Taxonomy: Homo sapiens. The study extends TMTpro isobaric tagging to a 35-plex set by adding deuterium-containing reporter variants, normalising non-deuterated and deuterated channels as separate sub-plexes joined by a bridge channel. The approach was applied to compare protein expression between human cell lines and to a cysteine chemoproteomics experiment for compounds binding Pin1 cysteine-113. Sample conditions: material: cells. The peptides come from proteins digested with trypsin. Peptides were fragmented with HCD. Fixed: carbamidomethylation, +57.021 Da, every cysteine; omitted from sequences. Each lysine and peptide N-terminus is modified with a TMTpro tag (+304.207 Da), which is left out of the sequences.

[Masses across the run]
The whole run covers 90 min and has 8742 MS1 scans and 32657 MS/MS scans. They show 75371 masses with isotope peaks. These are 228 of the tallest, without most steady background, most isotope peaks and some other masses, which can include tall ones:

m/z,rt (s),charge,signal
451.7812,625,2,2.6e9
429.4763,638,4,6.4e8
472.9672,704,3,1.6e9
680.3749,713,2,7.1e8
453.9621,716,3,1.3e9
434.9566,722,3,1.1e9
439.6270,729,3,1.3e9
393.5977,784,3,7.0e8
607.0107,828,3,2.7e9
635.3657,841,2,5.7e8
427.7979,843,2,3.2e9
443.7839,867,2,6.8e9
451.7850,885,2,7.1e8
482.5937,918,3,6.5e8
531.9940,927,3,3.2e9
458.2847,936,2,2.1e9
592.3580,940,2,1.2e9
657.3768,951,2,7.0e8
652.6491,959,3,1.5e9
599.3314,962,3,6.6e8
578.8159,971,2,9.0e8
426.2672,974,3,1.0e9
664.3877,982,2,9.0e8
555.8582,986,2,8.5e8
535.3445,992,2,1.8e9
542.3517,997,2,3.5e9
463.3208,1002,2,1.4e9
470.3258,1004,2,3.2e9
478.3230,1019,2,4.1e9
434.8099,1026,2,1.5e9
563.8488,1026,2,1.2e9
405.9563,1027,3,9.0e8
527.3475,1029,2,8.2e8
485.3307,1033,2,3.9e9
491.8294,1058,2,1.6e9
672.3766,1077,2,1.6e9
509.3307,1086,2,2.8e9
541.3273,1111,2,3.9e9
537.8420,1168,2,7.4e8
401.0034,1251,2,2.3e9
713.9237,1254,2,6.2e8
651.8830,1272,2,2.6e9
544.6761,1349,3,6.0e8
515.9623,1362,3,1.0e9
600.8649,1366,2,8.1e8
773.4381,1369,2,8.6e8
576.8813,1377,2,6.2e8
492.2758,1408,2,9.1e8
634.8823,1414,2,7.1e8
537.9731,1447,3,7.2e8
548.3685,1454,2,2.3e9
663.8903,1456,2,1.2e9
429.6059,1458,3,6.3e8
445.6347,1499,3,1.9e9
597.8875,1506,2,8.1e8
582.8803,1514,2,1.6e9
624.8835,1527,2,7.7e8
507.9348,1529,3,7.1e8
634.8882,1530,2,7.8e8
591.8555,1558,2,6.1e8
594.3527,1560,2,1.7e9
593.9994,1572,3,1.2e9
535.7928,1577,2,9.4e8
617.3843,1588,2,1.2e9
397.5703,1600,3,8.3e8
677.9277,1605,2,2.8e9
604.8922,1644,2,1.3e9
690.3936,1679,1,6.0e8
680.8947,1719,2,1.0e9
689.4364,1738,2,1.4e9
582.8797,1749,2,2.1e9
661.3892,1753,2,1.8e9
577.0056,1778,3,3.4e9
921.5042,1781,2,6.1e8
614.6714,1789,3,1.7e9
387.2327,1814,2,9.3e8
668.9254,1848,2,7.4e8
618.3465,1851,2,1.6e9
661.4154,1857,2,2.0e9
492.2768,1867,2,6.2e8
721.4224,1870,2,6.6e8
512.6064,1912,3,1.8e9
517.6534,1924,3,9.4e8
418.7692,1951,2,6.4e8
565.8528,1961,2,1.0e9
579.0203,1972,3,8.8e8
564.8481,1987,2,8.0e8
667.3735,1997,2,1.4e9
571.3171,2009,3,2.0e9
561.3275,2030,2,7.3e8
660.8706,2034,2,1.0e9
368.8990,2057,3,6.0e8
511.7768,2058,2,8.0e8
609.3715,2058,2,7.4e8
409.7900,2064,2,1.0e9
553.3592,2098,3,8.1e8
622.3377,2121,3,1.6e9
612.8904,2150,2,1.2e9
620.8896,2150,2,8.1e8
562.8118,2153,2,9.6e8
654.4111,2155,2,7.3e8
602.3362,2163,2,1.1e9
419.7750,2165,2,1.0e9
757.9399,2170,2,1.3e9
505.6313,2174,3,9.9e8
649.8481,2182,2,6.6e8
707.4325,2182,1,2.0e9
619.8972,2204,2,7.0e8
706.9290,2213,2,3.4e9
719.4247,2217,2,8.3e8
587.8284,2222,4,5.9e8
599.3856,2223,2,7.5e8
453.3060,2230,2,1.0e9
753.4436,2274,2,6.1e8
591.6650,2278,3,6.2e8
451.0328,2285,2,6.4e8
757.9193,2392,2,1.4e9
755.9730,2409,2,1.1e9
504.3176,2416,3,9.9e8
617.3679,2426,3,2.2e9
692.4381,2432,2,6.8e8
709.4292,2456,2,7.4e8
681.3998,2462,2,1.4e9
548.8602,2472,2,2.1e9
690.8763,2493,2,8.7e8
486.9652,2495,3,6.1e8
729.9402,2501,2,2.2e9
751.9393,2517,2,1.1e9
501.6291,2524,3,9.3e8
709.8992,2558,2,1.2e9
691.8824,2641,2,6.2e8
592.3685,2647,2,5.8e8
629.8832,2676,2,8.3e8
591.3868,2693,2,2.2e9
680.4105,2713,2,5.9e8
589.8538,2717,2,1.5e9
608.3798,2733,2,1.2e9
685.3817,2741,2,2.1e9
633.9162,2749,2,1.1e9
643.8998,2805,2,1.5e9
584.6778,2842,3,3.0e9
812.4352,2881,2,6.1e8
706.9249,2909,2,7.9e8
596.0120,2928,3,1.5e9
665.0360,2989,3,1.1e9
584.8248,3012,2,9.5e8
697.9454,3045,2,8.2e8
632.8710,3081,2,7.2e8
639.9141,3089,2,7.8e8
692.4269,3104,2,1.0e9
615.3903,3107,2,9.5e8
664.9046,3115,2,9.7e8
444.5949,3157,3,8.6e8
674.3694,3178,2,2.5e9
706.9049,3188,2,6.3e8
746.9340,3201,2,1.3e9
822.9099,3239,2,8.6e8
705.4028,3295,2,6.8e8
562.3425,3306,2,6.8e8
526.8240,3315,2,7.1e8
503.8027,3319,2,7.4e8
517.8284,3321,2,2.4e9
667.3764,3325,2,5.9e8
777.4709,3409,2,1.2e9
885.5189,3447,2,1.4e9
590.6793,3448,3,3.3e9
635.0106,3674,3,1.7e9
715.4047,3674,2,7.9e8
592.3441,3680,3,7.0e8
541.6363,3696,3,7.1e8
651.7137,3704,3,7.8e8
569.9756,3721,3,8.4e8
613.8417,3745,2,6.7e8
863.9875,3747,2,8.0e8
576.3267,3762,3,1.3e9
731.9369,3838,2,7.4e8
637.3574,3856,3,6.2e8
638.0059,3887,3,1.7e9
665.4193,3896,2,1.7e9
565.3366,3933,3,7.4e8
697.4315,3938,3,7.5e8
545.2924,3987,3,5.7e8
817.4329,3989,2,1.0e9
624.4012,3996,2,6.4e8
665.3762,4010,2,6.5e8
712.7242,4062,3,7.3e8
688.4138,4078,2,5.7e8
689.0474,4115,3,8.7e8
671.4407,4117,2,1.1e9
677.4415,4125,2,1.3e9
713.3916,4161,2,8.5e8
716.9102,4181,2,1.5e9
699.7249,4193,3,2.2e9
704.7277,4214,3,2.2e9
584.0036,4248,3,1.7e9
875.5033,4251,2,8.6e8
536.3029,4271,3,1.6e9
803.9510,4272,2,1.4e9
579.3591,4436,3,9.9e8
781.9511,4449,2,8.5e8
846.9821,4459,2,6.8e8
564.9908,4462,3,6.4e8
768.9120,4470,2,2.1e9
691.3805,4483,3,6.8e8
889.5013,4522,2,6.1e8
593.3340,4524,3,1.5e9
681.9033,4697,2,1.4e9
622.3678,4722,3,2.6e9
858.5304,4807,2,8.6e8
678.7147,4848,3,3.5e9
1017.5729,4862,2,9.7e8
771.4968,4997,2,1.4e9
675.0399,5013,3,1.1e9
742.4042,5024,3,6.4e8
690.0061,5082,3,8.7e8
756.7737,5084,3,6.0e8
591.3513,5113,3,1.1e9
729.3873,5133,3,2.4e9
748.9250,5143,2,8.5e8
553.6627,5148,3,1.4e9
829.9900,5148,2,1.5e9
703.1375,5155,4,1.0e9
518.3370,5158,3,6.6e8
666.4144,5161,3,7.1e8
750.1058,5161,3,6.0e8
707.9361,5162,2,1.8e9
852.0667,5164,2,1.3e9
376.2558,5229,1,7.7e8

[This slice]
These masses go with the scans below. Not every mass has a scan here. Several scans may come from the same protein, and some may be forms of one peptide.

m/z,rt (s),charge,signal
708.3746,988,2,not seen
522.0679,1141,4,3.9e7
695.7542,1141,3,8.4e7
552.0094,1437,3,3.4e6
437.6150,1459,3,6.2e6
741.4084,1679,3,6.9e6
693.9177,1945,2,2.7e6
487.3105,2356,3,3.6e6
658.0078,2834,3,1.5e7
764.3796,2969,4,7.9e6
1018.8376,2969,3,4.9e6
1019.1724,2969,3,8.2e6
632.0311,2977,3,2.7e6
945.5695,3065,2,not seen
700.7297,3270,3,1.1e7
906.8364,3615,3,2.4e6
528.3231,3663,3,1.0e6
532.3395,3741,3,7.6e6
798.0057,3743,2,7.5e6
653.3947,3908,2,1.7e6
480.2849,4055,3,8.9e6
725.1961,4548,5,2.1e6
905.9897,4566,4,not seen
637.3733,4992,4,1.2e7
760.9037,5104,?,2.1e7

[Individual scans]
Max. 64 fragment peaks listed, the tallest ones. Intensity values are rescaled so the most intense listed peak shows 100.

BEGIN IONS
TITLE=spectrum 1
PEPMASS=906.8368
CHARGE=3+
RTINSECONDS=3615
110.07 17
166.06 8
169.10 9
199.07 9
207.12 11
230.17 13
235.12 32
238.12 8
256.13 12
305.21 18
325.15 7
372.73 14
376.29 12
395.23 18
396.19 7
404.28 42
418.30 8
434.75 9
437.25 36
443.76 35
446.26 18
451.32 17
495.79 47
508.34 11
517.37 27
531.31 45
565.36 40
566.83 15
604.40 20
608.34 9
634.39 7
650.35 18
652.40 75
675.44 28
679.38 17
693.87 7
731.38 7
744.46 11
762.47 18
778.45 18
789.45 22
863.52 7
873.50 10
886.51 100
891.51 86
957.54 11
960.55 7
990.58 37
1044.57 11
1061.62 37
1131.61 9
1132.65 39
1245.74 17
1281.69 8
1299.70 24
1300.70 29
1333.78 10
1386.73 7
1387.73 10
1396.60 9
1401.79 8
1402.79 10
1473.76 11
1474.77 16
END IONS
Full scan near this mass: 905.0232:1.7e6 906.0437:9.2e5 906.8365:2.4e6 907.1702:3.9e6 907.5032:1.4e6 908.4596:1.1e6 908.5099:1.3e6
Fragment matches: 110.07 [imm H] | 169.10 [int(PA)] | 207.12 [int(PH-CO)] | 235.12 [int(PH)] | 238.12 [int(SPA-H2O)] | 256.13 [int(SPA)] | 305.21 [tag ion] | 376.29 [a1+] | 395.23 [y5++] | 404.28 [b1+] | 434.75 [y6-H2O++] | 443.76 [y6++] | 451.32 [y1+] | 508.34 [y2+] | 517.37 [b2+] | 565.36 [y3+] | 604.40 [b3+] | 634.39 [y4-H2O+] | 650.35 [y11++] | 652.40 [y4+] | 675.44 [b4+] | 693.87 [y12++] | 744.46 [b5-H2O+] | 762.47 [b5+] | 789.45 [y5+] | 863.52 [a6+] | 873.50 [b6-H2O+] | 886.51 [y6+] | 891.51 [b6+] | 957.54 [y7+] | 990.58 [b7+] | 1044.57 [y8+] | 1061.62 [b8+] | 1131.61 [y9+] | 1132.65 [b9+] | 1245.74 [b10+] | 1281.69 [y11-H2O+] | 1299.70 [y11+] | 1300.70 [y11+ iso1] | 1386.73 [y12+] | 1387.73 [y12+ iso1] | 1401.79 [b12-H2O+] | 1402.79 [b12-H2O+ iso1] | 1473.76 [y13+] | 1474.77 [y13+ iso1]
Likeliest peptide: VLSASEVAALSSPASSAPHSGGK, 99%

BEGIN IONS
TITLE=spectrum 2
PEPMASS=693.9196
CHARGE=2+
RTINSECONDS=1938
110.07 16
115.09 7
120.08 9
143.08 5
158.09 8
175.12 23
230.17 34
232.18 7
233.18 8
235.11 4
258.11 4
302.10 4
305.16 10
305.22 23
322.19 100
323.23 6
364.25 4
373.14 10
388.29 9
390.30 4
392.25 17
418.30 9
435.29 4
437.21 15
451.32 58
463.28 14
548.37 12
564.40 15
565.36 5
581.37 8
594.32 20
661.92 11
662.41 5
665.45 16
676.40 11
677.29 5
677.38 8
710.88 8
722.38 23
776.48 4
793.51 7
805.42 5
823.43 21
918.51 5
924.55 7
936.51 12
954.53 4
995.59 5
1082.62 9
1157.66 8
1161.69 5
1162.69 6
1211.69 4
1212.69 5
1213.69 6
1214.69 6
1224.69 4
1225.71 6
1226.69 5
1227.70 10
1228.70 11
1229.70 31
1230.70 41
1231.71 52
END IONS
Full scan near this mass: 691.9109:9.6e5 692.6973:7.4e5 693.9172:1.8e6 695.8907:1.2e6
Fragment matches: 305.22 [tag ion] | 364.25 [a1+] | 392.25 [b1+] | 435.29 [a2+] | 451.32 [y1+] | 463.28 [b2+] | 564.40 [y2+] | 594.32 [b3+] | 665.45 [y3+] | 722.38 [b4+] | 776.48 [y4-NH3+] | 793.51 [y4+] | 805.42 [b5-H2O+] | 823.43 [b5+] | 918.51 [b6-H2O+] | 924.55 [y5+] | 936.51 [b6+] | 995.59 [y6+]
Likeliest peptide: SAMQTLK, 99%

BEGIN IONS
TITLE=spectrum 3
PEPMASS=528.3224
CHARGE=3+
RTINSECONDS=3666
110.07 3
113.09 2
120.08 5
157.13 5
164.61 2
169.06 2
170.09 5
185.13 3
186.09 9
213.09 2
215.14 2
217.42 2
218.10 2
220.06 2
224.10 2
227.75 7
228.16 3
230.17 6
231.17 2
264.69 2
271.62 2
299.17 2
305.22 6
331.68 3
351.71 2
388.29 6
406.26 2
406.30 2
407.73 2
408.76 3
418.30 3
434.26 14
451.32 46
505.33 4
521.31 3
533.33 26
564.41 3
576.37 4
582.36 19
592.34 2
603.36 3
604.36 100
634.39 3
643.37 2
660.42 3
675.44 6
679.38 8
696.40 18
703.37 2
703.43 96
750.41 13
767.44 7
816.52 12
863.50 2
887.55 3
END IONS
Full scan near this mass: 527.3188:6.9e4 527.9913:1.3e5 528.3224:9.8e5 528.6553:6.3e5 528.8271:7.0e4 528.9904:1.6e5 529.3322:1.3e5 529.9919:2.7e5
Fragment matches: 157.13 [int(LA-CO)] | 185.13 [int(LA)] | 186.09 [int(AN)] | 299.17 [int(LAN)] | 305.22 [tag ion] | 406.26 [a1+] | 434.26 [b1+] | 451.32 [y1+] | 505.33 [a2+] | 533.33 [b2+] | 576.37 [a3+] | 582.36 [y2+] | 604.36 [b3+] | 675.44 [a4+] | 679.38 [y3-NH3+] | 696.40 [y3+] | 703.43 [b4+] | 750.41 [y4-NH3+] | 767.44 [y4+] | 816.52 [b5+] | 863.50 [y5-NH3+] | 887.55 [b6+]
Likeliest peptide: EVAVLANMK, 99%

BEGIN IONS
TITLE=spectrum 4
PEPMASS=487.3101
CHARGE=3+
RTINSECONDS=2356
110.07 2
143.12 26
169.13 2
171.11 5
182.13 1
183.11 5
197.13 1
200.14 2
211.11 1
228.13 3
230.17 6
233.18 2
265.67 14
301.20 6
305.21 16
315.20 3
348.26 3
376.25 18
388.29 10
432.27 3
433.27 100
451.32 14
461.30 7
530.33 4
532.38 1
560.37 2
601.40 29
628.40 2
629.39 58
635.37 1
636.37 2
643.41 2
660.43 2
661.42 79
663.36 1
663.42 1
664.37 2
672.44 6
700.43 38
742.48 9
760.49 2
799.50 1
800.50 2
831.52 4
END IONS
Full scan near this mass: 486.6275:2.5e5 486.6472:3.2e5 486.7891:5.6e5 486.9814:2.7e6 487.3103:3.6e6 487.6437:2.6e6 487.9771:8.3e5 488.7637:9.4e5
Fragment matches: 143.12 [int(VA-CO)] | 169.13 [int(PV-CO)] | 171.11 [int(VA)] | 183.11 [int(VQ(-nh3)-CO)] | 197.13 [int(PV)] | 211.11 [int(VQ(-nh3))] | 305.21 [tag ion] | 348.26 [a1+] | 376.25 [b1+] | 433.27 [b2+] | 451.32 [y1+] | 530.33 [b3+] | 532.38 [y2-H2O+] | 601.40 [a4+] | 629.39 [b4+] | 643.41 [y3-H2O+] | 661.42 [y3+] | 672.44 [a5+] | 700.43 [b5+] | 742.48 [y4-H2O+] | 760.49 [y4+] | 799.50 [b6+] | 831.52 [y5+]
Likeliest peptide: AGPVAVQ(-nh3)VK, 75%; alternatively something unlisted, 25%

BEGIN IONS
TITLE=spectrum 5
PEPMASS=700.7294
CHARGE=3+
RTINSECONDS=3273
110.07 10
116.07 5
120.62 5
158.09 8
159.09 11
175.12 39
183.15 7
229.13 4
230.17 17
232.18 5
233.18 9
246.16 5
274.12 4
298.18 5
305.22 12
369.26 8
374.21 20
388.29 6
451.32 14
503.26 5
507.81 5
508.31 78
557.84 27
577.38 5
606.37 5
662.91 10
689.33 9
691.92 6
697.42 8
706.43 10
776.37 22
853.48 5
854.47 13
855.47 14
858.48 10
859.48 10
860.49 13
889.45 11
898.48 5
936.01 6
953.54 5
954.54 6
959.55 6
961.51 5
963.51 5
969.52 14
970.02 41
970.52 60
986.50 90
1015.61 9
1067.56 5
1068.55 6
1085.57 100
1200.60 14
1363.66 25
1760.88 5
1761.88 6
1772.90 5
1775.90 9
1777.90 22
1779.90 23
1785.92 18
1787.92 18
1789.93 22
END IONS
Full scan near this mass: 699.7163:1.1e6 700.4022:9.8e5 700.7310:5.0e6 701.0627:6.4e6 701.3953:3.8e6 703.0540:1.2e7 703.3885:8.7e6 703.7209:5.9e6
Fragment matches: 158.09 [y1-NH3+] | 159.09 [imm W] | 175.12 [y1+] | 229.13 [y2-NH3+] | 246.16 [y2+] | 274.12 [int(SW)] | 298.18 [int(PLS)] | 305.22 [tag ion] | 369.26 [b1++] | 374.21 [y3+] | 503.26 [y4+] | 508.31 [b3++] | 557.84 [b4++] | 606.37 [b5++] | 662.91 [b6++] | 689.33 [y5+] | 697.42 [b7-H2O++] | 706.43 [b7++] | 776.37 [y6+] | 855.47 [b9-NH3++] | 889.45 [y7+] | 986.50 [y8+] | 1015.61 [b3+] | 1067.56 [y9-H2O+] | 1068.55 [y9-NH3+] | 1085.57 [y9+] | 1200.60 [y10+] | 1363.66 [y11+]
Likeliest peptide: KYDVPLSWEQAR, 99%

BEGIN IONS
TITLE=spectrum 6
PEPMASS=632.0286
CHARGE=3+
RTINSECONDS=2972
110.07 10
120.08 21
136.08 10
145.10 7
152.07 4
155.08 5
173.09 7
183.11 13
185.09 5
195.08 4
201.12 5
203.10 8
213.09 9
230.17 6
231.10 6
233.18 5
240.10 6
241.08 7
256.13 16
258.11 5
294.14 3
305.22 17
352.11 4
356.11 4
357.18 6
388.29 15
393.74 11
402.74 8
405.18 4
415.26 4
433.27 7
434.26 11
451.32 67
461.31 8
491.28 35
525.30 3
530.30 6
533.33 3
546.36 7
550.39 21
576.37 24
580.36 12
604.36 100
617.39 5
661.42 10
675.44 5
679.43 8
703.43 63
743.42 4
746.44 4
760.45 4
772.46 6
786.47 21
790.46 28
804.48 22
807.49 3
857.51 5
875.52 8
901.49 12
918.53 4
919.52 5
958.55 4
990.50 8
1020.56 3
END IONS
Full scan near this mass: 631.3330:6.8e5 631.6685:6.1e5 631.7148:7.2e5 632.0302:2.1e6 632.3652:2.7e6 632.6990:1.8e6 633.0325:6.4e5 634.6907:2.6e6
Fragment matches: nothing assigned
Likeliest peptide: no confident match

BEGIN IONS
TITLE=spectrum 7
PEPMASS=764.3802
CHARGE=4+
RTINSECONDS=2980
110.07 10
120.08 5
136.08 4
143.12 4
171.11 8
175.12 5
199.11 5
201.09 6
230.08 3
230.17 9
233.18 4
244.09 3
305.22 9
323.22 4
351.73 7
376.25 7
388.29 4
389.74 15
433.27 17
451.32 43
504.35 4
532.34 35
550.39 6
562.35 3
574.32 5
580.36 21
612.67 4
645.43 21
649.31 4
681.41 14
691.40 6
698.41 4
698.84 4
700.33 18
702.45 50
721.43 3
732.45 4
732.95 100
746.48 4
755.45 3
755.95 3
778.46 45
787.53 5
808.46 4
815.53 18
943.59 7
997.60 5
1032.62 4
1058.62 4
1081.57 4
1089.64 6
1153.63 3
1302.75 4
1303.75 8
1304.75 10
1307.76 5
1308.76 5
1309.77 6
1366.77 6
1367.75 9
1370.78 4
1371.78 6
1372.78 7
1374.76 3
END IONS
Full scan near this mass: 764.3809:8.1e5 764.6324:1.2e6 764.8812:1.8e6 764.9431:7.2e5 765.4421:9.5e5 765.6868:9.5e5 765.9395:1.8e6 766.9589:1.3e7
Fragment matches: 143.12 [int(AV-CO)] | 171.11 [int(AV)] | 199.11 [int(PT)] | 201.09 [int(AE)] | 230.08 [int(DN)] | 244.09 [int(QD)] | 305.22 [tag ion] | 389.74 [y4++] | 433.27 [b2+] | 451.32 [y1+] | 504.35 [a3+] | 532.34 [b3+] | 562.35 [y2-H2O+] | 580.36 [y2+] | 645.43 [b4+] | 681.41 [y3+] | 702.45 [b5+] | 778.46 [y4+] | 787.53 [a6+] | 815.53 [b6+] | 943.59 [b7+] | 1058.62 [b8+] | 1081.57 [y7+]
Likeliest peptide: GAVLGLQDGGDNDDAAEASSEPTEK, 99%

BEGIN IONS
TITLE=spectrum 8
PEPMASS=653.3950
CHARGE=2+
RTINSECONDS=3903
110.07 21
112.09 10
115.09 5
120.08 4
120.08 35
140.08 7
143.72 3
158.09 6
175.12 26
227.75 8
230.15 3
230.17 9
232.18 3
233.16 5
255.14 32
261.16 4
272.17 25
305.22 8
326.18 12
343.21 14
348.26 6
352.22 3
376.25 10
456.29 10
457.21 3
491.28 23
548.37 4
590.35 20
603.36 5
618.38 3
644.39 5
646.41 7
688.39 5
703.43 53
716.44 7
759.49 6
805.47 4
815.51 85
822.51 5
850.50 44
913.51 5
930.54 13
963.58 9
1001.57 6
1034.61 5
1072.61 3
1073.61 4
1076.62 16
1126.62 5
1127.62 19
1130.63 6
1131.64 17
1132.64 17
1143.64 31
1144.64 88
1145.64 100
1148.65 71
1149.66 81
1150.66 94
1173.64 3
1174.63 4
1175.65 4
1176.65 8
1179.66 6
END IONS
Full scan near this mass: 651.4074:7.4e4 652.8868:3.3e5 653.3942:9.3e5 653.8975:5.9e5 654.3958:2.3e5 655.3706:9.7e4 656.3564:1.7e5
Fragment matches: 112.09 [imm R-NH3] | 120.08 [imm F] | 158.09 [y1-NH3+] | 175.12 [y1+] | 255.14 [y2-NH3+] | 272.17 [y2+] | 305.22 [tag ion] | 326.18 [y3-NH3+] | 343.21 [y3+] | 348.26 [a1+] | 376.25 [b1+] | 456.29 [y4+] | 491.28 [b2+] | 590.35 [b3+] | 603.36 [y5+] | 644.39 [parent-H2O++] | 703.43 [b4+] | 716.44 [y6+] | 815.51 [y7+] | 822.51 [a5+] | 850.50 [b5+] | 913.51 [y8-NH3+] | 930.54 [y8+] | 963.58 [b6+] | 1034.61 [b7+]
Likeliest peptide: ADVLFIAPR, 99%

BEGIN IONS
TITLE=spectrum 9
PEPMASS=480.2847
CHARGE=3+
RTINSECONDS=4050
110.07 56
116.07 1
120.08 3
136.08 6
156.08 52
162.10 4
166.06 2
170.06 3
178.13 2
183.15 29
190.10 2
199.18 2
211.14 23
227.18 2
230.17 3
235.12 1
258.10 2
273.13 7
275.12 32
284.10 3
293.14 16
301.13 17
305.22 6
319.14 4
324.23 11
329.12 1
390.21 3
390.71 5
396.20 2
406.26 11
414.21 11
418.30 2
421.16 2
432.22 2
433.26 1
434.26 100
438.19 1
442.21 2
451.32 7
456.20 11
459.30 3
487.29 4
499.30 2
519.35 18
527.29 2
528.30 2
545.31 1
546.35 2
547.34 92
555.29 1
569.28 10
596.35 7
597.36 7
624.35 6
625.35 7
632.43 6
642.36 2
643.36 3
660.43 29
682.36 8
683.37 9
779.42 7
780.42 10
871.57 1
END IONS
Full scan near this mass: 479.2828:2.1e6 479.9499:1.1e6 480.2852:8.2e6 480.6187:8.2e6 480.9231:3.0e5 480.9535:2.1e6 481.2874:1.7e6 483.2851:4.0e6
Fragment matches: 110.07 [imm H] | 136.08 [imm Y] | 156.08 [y1+] | 183.15 [int(LP-CO)] | 199.18 [int(LL-CO)] | 211.14 [int(LP)] | 227.18 [int(LL)] | 273.13 [int(YH-CO)] | 275.12 [y2-H2O+] | 293.14 [y2+] | 301.13 [int(YH)] | 305.22 [tag ion] | 324.23 [int(LLP)] | 390.21 [y6++] | 406.26 [a1+] | 414.21 [int(IYH)] | 434.26 [b1+] | 438.19 [y3-H2O+] | 456.20 [y3+] | 487.29 [int(PLIY)] | 519.35 [a2+] | 527.29 [int(LIYH)] | 547.34 [b2+] | 569.28 [y4+] | 624.35 [int(PLIYH)] | 632.43 [a3+] | 660.43 [b3+] | 682.36 [y5+] | 779.42 [y6+]
Likeliest peptide: ELLPLIYHH, 99%

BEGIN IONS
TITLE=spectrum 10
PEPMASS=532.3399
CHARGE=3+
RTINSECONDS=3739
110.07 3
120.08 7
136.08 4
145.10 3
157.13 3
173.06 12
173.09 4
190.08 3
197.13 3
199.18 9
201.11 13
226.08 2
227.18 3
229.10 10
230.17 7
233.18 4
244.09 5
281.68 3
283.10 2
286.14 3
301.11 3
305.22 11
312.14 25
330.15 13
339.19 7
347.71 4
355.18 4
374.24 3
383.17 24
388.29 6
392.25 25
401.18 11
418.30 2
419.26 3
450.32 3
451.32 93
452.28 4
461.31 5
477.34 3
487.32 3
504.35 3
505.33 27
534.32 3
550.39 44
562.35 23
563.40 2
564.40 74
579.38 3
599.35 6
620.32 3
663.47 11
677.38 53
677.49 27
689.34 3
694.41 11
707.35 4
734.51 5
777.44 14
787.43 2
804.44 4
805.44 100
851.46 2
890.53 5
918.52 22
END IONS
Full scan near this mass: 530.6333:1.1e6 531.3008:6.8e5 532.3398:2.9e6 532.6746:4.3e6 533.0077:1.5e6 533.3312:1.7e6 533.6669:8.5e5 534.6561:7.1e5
Fragment matches: 173.06 [int(GD)] | 199.18 [int(II-CO)] | 227.18 [int(II)] | 244.09 [int(DQ)] | 286.14 [int(IGD)] | 301.11 [int(GDQ)] | 305.22 [tag ion] | 392.25 [b1+] | 451.32 [y1+] | 477.34 [a2+] | 487.32 [b2-H2O+] | 505.33 [b2+] | 562.35 [b3+] | 564.40 [y2+] | 677.38 [b4+] | 677.49 [y3+] | 777.44 [a5+] | 787.43 [b5-H2O+] | 805.44 [b5+] | 890.53 [a6+] | 918.52 [b6+]
Likeliest peptide: SIGDQIILK, 99%

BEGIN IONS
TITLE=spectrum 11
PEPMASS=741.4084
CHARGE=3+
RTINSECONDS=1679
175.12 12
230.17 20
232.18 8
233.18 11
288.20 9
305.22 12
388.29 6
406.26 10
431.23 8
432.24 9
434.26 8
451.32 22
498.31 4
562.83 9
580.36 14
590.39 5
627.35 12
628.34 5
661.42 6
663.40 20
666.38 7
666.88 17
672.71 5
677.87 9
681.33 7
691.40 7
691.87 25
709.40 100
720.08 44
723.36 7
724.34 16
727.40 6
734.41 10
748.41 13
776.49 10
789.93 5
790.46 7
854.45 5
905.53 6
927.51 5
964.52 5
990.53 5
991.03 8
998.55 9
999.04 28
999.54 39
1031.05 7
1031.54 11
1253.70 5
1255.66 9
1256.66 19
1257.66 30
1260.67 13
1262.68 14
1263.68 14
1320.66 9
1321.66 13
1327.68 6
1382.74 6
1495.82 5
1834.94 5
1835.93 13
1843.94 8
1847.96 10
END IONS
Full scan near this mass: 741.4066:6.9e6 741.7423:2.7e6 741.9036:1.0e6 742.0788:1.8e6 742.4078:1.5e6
Fragment matches: 305.22 [tag ion] | 406.26 [a1+] | 434.26 [b1+] | 451.32 [y1+] | 498.31 [b3++] | 562.83 [b4++] | 580.36 [y2+] | 627.35 [b5++] | 663.40 [y3-CH4SO+] | 691.40 [int(KEE)] | 691.87 [b6++] | 720.08 [parent-CH4SO+++] | 727.40 [y3+] | 748.41 [b7++] | 776.49 [y4-CH4SO+] | 905.53 [y5-CH4SO+] | 1253.70 [b5+] | 1382.74 [b6+] | 1495.82 [b7+]
Likeliest peptide: EKEEEELM(ox)EK, 99%

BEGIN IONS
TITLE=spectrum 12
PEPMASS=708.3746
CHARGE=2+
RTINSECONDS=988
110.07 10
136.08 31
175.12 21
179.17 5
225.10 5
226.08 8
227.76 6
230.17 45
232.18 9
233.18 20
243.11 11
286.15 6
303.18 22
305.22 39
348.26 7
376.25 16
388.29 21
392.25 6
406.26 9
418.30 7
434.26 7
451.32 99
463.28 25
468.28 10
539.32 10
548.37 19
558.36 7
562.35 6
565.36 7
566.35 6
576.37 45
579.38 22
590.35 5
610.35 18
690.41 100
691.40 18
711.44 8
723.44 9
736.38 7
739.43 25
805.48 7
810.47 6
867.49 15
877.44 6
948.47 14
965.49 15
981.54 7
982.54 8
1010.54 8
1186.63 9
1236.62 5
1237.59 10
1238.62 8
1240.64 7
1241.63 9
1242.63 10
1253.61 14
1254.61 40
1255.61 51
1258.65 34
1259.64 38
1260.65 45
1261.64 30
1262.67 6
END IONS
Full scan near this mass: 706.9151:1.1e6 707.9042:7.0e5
Fragment matches: 136.08 [imm Y] | 175.12 [y1+] | 286.15 [y2-NH3+] | 303.18 [y2+] | 305.22 [tag ion] | 468.28 [b1+] | 539.32 [b2+] | 610.35 [b3+] | 723.44 [b4+] | 810.47 [b5+] | 877.44 [y8+] | 948.47 [y9+] | 1241.63 [b9+] | 1242.63 [b9+ iso1]
Likeliest peptide: YAAISSSEQR, 90%

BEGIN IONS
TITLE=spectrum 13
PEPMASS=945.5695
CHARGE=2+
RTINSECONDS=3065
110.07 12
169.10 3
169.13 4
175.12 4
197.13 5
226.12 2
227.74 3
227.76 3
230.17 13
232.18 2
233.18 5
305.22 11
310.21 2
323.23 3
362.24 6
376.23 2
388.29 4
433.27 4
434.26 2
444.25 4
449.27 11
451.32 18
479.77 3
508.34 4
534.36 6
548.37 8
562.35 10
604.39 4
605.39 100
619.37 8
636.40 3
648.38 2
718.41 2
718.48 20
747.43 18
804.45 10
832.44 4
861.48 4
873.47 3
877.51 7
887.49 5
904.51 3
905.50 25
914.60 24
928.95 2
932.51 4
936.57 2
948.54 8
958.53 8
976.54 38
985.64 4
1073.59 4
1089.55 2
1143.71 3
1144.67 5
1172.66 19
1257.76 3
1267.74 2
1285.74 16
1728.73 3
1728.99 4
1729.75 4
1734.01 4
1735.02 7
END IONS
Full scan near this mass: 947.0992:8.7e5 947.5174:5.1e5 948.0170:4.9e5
Fragment matches: 169.10 [int(AP)] | 169.13 [int(PV-CO)] | 197.13 [int(PV)] | 305.22 [tag ion] | 310.21 [int(PVL)] | 362.24 [b1+] | 449.27 [b2+] | 451.32 [y1+] | 508.34 [y2+] | 534.36 [a3+] | 562.35 [b3+] | 605.39 [y3+] | 619.37 [b4+] | 718.48 [y4+] | 747.43 [b5+] | 804.45 [b6+] | 877.51 [a7+] | 887.49 [b7-H2O+] | 905.50 [b7+] | 914.60 [y6+] | 936.57 [parent-H2O++] | 948.54 [a8+] | 958.53 [b8-H2O+] | 976.54 [b8+] | 985.64 [y7+] | 1073.59 [b9+] | 1143.71 [y9+] | 1144.67 [a10+] | 1172.66 [b10+] | 1267.74 [b11-H2O+] | 1285.74 [b11+]
Likeliest peptide: GSLGQGTAPVLPGK, 99%

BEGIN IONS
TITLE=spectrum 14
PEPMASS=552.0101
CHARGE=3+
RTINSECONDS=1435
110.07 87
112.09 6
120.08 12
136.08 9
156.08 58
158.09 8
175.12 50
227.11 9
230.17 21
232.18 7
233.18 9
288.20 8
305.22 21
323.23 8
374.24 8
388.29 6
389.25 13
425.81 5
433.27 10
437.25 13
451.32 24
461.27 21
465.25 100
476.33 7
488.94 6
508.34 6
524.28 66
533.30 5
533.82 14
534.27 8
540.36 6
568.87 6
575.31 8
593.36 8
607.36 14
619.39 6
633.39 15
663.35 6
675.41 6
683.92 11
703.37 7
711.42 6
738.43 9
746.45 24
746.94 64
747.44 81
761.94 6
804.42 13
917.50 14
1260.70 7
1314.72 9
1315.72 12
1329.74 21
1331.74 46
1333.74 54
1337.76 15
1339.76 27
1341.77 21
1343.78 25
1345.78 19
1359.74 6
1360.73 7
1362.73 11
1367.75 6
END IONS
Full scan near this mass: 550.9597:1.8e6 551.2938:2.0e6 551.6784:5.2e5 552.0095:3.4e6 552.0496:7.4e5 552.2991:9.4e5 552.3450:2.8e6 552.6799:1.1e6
Fragment matches: 112.09 [imm R-NH3] | 158.09 [y1-NH3+] | 175.12 [y1+] | 288.20 [y2+] | 305.22 [tag ion] | 389.25 [y3+] | 425.81 [b2++] | 476.33 [b3++] | 540.36 [b4++] | 568.87 [b5++] | 575.31 [y5+] | 633.39 [b6++] | 675.41 [b7-NH3++] | 683.92 [b7++] | 703.37 [y6+] | 804.42 [y7+] | 917.50 [y8+]
Likeliest peptide: KLTQGETLR, 90%

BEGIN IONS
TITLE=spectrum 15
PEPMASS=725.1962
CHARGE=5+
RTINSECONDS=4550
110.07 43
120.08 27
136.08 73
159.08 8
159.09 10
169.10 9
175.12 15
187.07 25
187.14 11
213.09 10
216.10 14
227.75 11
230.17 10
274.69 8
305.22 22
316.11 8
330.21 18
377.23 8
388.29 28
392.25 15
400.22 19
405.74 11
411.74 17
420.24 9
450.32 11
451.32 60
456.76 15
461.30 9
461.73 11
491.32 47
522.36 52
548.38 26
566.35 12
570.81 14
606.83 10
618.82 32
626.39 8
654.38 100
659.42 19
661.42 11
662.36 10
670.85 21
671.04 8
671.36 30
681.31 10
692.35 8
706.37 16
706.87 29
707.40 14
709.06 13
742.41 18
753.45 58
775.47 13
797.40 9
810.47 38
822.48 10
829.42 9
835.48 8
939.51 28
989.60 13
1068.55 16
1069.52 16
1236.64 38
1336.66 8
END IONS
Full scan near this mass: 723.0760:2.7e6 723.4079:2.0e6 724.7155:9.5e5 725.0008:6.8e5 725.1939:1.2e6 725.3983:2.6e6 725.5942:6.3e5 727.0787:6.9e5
Fragment matches: 110.07 [imm H] | 136.08 [imm Y] | 159.08 [int(GE-CO)] | 169.10 [int(PA)] | 187.07 [int(GE)] | 216.10 [int(TN)] | 305.22 [tag ion] | 316.11 [int(GEE)] | 330.21 [y3++] | 392.25 [b1+] | 411.74 [y4++] | 451.32 [y1+] | 491.32 [b2+] | 522.36 [y2+] | 618.82 [y8++] | 626.39 [a3+] | 654.38 [b3+] | 659.42 [y3+] | 661.42 [int(DLK)] | 671.04 [y12+++] | 742.41 [y14+++] | 753.45 [b4+] | 775.47 [int(NDLK)] | 810.47 [b5+] | 822.48 [y4+] | 939.51 [b6+] | 1068.55 [b7+] | 1236.64 [y8+]
Likeliest peptide: SVYVGEETNITLNDLKPAMDYHAK isolated at M+1, 95%

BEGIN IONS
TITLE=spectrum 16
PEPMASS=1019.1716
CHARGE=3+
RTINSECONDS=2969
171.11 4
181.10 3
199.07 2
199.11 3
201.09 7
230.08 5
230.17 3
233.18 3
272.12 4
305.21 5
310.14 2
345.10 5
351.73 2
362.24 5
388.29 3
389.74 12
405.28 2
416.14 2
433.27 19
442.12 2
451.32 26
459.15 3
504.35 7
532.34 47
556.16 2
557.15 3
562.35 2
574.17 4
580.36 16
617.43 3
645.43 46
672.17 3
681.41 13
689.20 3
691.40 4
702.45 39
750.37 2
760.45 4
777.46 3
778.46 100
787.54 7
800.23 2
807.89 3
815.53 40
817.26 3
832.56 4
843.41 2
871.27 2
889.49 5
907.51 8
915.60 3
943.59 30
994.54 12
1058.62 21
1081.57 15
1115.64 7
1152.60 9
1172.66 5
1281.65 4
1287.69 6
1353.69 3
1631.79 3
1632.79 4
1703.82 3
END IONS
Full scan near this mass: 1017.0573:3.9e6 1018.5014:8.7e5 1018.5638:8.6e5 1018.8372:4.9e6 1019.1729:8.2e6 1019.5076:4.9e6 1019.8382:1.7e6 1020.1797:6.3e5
Fragment matches: 171.11 [int(AV)] | 181.10 [int(PT-H2O)] | 199.11 [int(PT)] | 201.09 [int(AE)] | 230.08 [int(DN)] | 272.12 [int(AAE)] | 305.21 [tag ion] | 345.10 [int(DND)] | 362.24 [b1+] | 389.74 [y4++] | 405.28 [a2+] | 416.14 [int(NDDA)] | 433.27 [b2+] | 451.32 [y1+] | 504.35 [a3+] | 532.34 [b3+] | 562.35 [y2-H2O+] | 580.36 [y2+] | 617.43 [a4+] | 645.43 [b4+] | 681.41 [y3+] | 702.45 [b5+] | 760.45 [y4-H2O+] | 778.46 [y4+] | 787.54 [a6+] | 815.53 [b6+] | 889.49 [y5-H2O+] | 907.51 [y5+] | 915.60 [a7+] | 943.59 [b7+] | 994.54 [y6+] | 1058.62 [b8+] | 1081.57 [y7+] | 1115.64 [b9+] | 1152.60 [y8+] | 1172.66 [b10+] | 1281.65 [y9+] | 1287.69 [b11+] | 1631.79 [b14+] | 1632.79 [b14+ iso1]
Likeliest peptide: GAVLGLQDGGDNDDAAEASSEPTEK isolated at M+1, 95%

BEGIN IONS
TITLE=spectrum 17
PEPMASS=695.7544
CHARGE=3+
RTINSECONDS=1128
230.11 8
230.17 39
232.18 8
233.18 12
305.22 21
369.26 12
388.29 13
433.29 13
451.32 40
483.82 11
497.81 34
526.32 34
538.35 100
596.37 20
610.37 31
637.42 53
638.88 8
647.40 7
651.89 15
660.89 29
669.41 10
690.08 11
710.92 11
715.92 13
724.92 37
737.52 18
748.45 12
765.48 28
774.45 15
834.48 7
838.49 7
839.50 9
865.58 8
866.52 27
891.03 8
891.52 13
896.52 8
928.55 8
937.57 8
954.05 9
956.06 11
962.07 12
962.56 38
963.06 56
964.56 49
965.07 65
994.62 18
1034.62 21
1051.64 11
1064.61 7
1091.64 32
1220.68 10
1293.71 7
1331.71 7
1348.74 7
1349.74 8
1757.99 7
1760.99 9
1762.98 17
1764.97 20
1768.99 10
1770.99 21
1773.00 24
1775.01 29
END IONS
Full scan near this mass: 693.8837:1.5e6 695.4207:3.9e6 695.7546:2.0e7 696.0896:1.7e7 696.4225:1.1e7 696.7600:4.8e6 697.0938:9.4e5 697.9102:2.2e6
Fragment matches: 230.11 [int(TQ)] | 305.22 [tag ion] | 369.26 [b1++] | 433.29 [b2++] | 451.32 [y1+] | 497.81 [b3++] | 526.32 [b4++] | 538.35 [y2+] | 610.37 [b6++] | 637.42 [y3+] | 651.89 [b7-H2O++] | 660.89 [b7++] | 690.08 [parent-NH3+++] | 715.92 [b8-H2O++] | 724.92 [b8++] | 737.52 [b1+] | 748.45 [y4-NH3+] | 765.48 [y4+] | 774.45 [b9++] | 865.58 [b2+] | 866.52 [y5+] | 937.57 [y6+] | 994.62 [b3+] | 1034.62 [y7+] | 1051.64 [b4+] | 1091.64 [y8+] | 1220.68 [y9+] | 1331.71 [y10-NH3+] | 1348.74 [y10+] | 1349.74 [y10+ iso1]
Likeliest peptide: KQEGPATQVSK, 99%

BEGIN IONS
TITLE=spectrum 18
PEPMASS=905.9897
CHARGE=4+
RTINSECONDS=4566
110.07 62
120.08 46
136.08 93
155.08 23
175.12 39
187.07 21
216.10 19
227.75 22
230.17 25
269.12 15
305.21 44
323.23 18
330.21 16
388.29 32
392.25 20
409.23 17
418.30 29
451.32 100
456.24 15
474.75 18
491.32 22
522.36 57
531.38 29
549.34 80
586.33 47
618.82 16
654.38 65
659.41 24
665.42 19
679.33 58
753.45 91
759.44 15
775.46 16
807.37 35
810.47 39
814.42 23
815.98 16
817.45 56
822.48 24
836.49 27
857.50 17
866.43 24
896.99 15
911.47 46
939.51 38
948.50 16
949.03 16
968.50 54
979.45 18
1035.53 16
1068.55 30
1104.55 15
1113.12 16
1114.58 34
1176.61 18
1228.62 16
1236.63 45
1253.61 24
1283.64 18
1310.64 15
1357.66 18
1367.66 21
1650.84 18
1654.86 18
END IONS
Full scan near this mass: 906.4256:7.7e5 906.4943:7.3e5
Fragment matches: 110.07 [imm H] | 136.08 [imm Y] | 305.21 [tag ion] | 330.21 [y3++] | 392.25 [b1+] | 451.32 [y1+] | 491.32 [b2+] | 522.36 [y2+] | 618.82 [y8++] | 654.38 [b3+] | 659.41 [y3+] | 753.45 [b4+] | 775.46 [int(NDLK)] | 810.47 [b5+] | 822.48 [y4+] | 939.51 [b6+] | 949.03 [y11++] | 1068.55 [b7+] | 1113.12 [y14++] | 1236.63 [y8+] | 1283.64 [b9+]
Likeliest peptide: SVYVGEETNITLNDLKPAMDYHAK, 99%

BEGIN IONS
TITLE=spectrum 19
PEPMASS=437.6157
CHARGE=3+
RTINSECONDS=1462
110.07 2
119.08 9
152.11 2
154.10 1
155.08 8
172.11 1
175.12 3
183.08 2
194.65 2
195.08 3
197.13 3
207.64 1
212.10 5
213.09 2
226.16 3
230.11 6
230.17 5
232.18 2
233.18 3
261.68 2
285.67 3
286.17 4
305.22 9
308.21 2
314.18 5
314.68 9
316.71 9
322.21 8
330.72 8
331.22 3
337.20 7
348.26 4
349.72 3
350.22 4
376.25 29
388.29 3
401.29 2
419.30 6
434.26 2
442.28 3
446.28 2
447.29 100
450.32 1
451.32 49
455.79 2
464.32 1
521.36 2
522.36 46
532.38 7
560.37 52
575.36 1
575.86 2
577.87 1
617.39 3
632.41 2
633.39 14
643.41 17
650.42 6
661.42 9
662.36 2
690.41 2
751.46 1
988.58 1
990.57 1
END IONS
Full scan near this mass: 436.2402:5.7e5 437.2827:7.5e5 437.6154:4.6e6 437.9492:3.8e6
Fragment matches: 212.10 [int(TQ-H2O)] | 226.16 [y1++] | 230.11 [int(TQ)] | 261.68 [y2++] | 305.22 [tag ion] | 348.26 [a1+] | 376.25 [b1+] | 419.30 [a2+] | 447.29 [b2+] | 451.32 [y1+] | 522.36 [y2+] | 532.38 [a3+] | 560.37 [b3+] | 632.41 [y3-H2O+] | 633.39 [y3-NH3+] | 643.41 [b4-H2O+] | 650.42 [y3+] | 661.42 [b4+] | 751.46 [y4+]
Likeliest peptide: AALTQAK, 99%

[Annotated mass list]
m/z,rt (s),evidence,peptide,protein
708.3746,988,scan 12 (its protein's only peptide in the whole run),YAAISSSEQR,ELL (rests on one peptide)
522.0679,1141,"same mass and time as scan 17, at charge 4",KQEGPATQVSK,TCOF1
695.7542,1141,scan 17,KQEGPATQVSK,TCOF1
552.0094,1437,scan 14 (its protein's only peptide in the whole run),KLTQGETLR,DHCR24 (rests on one peptide)
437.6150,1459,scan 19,AALTQAK,CHD8 (or a close relative)
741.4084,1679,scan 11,EKEEEELM(ox)EK,IK
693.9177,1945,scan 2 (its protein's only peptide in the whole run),SAMQTLK,ITGA4 (rests on one peptide)
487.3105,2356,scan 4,AGPVAVQ(-nh3)VK (uncertain),"TCOF1, if the peptide is right"
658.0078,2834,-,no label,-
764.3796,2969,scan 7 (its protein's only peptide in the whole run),GAVLGLQDGGDNDDAAEASSEPTEK,SSH3 (rests on one peptide)
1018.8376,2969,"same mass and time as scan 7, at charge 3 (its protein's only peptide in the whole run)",GAVLGLQDGGDNDDAAEASSEPTEK,SSH3 (rests on one peptide)
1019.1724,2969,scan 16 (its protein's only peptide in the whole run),GAVLGLQDGGDNDDAAEASSEPTEK isolated at M+1,SSH3 (rests on one peptide)
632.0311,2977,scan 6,no label,-
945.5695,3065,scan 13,GSLGQGTAPVLPGK,TCOF1
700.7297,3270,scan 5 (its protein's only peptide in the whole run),KYDVPLSWEQAR,MCM3AP (rests on one peptide)
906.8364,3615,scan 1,VLSASEVAALSSPASSAPHSGGK,CHD8
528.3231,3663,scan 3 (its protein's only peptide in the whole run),EVAVLANMK,NEK1 (rests on one peptide)
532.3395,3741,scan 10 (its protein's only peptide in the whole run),SIGDQIILK,RPGR (rests on one peptide)
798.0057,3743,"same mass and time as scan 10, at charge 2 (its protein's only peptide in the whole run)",SIGDQIILK,RPGR (rests on one peptide)
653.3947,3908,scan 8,ADVLFIAPR,NCSTN
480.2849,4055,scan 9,ELLPLIYHH,TCOF1
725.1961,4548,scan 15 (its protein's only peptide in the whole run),SVYVGEETNITLNDLKPAMDYHAK isolated at M+1,FNDC3A (rests on one peptide)
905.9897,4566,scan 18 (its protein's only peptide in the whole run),SVYVGEETNITLNDLKPAMDYHAK,FNDC3A (rests on one peptide)
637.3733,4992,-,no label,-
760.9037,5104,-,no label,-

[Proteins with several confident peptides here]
- Scans 1 and 19: 2 peptides of Chromodomain-helicase-DNA-binding protein 8 (CHD8, Q9HCK8). These scans cover residues 322-328 and 421-443 of its 2581 residues. 1 of the peptides could also come from a close relative.
- Scans 9, 13 and 17: 3 peptides of Treacle protein (TCOF1, Q13428). These scans cover residues 9-17, 733-746 and 1054-1064 of its 1488 residues. Scan 4 may belong here too.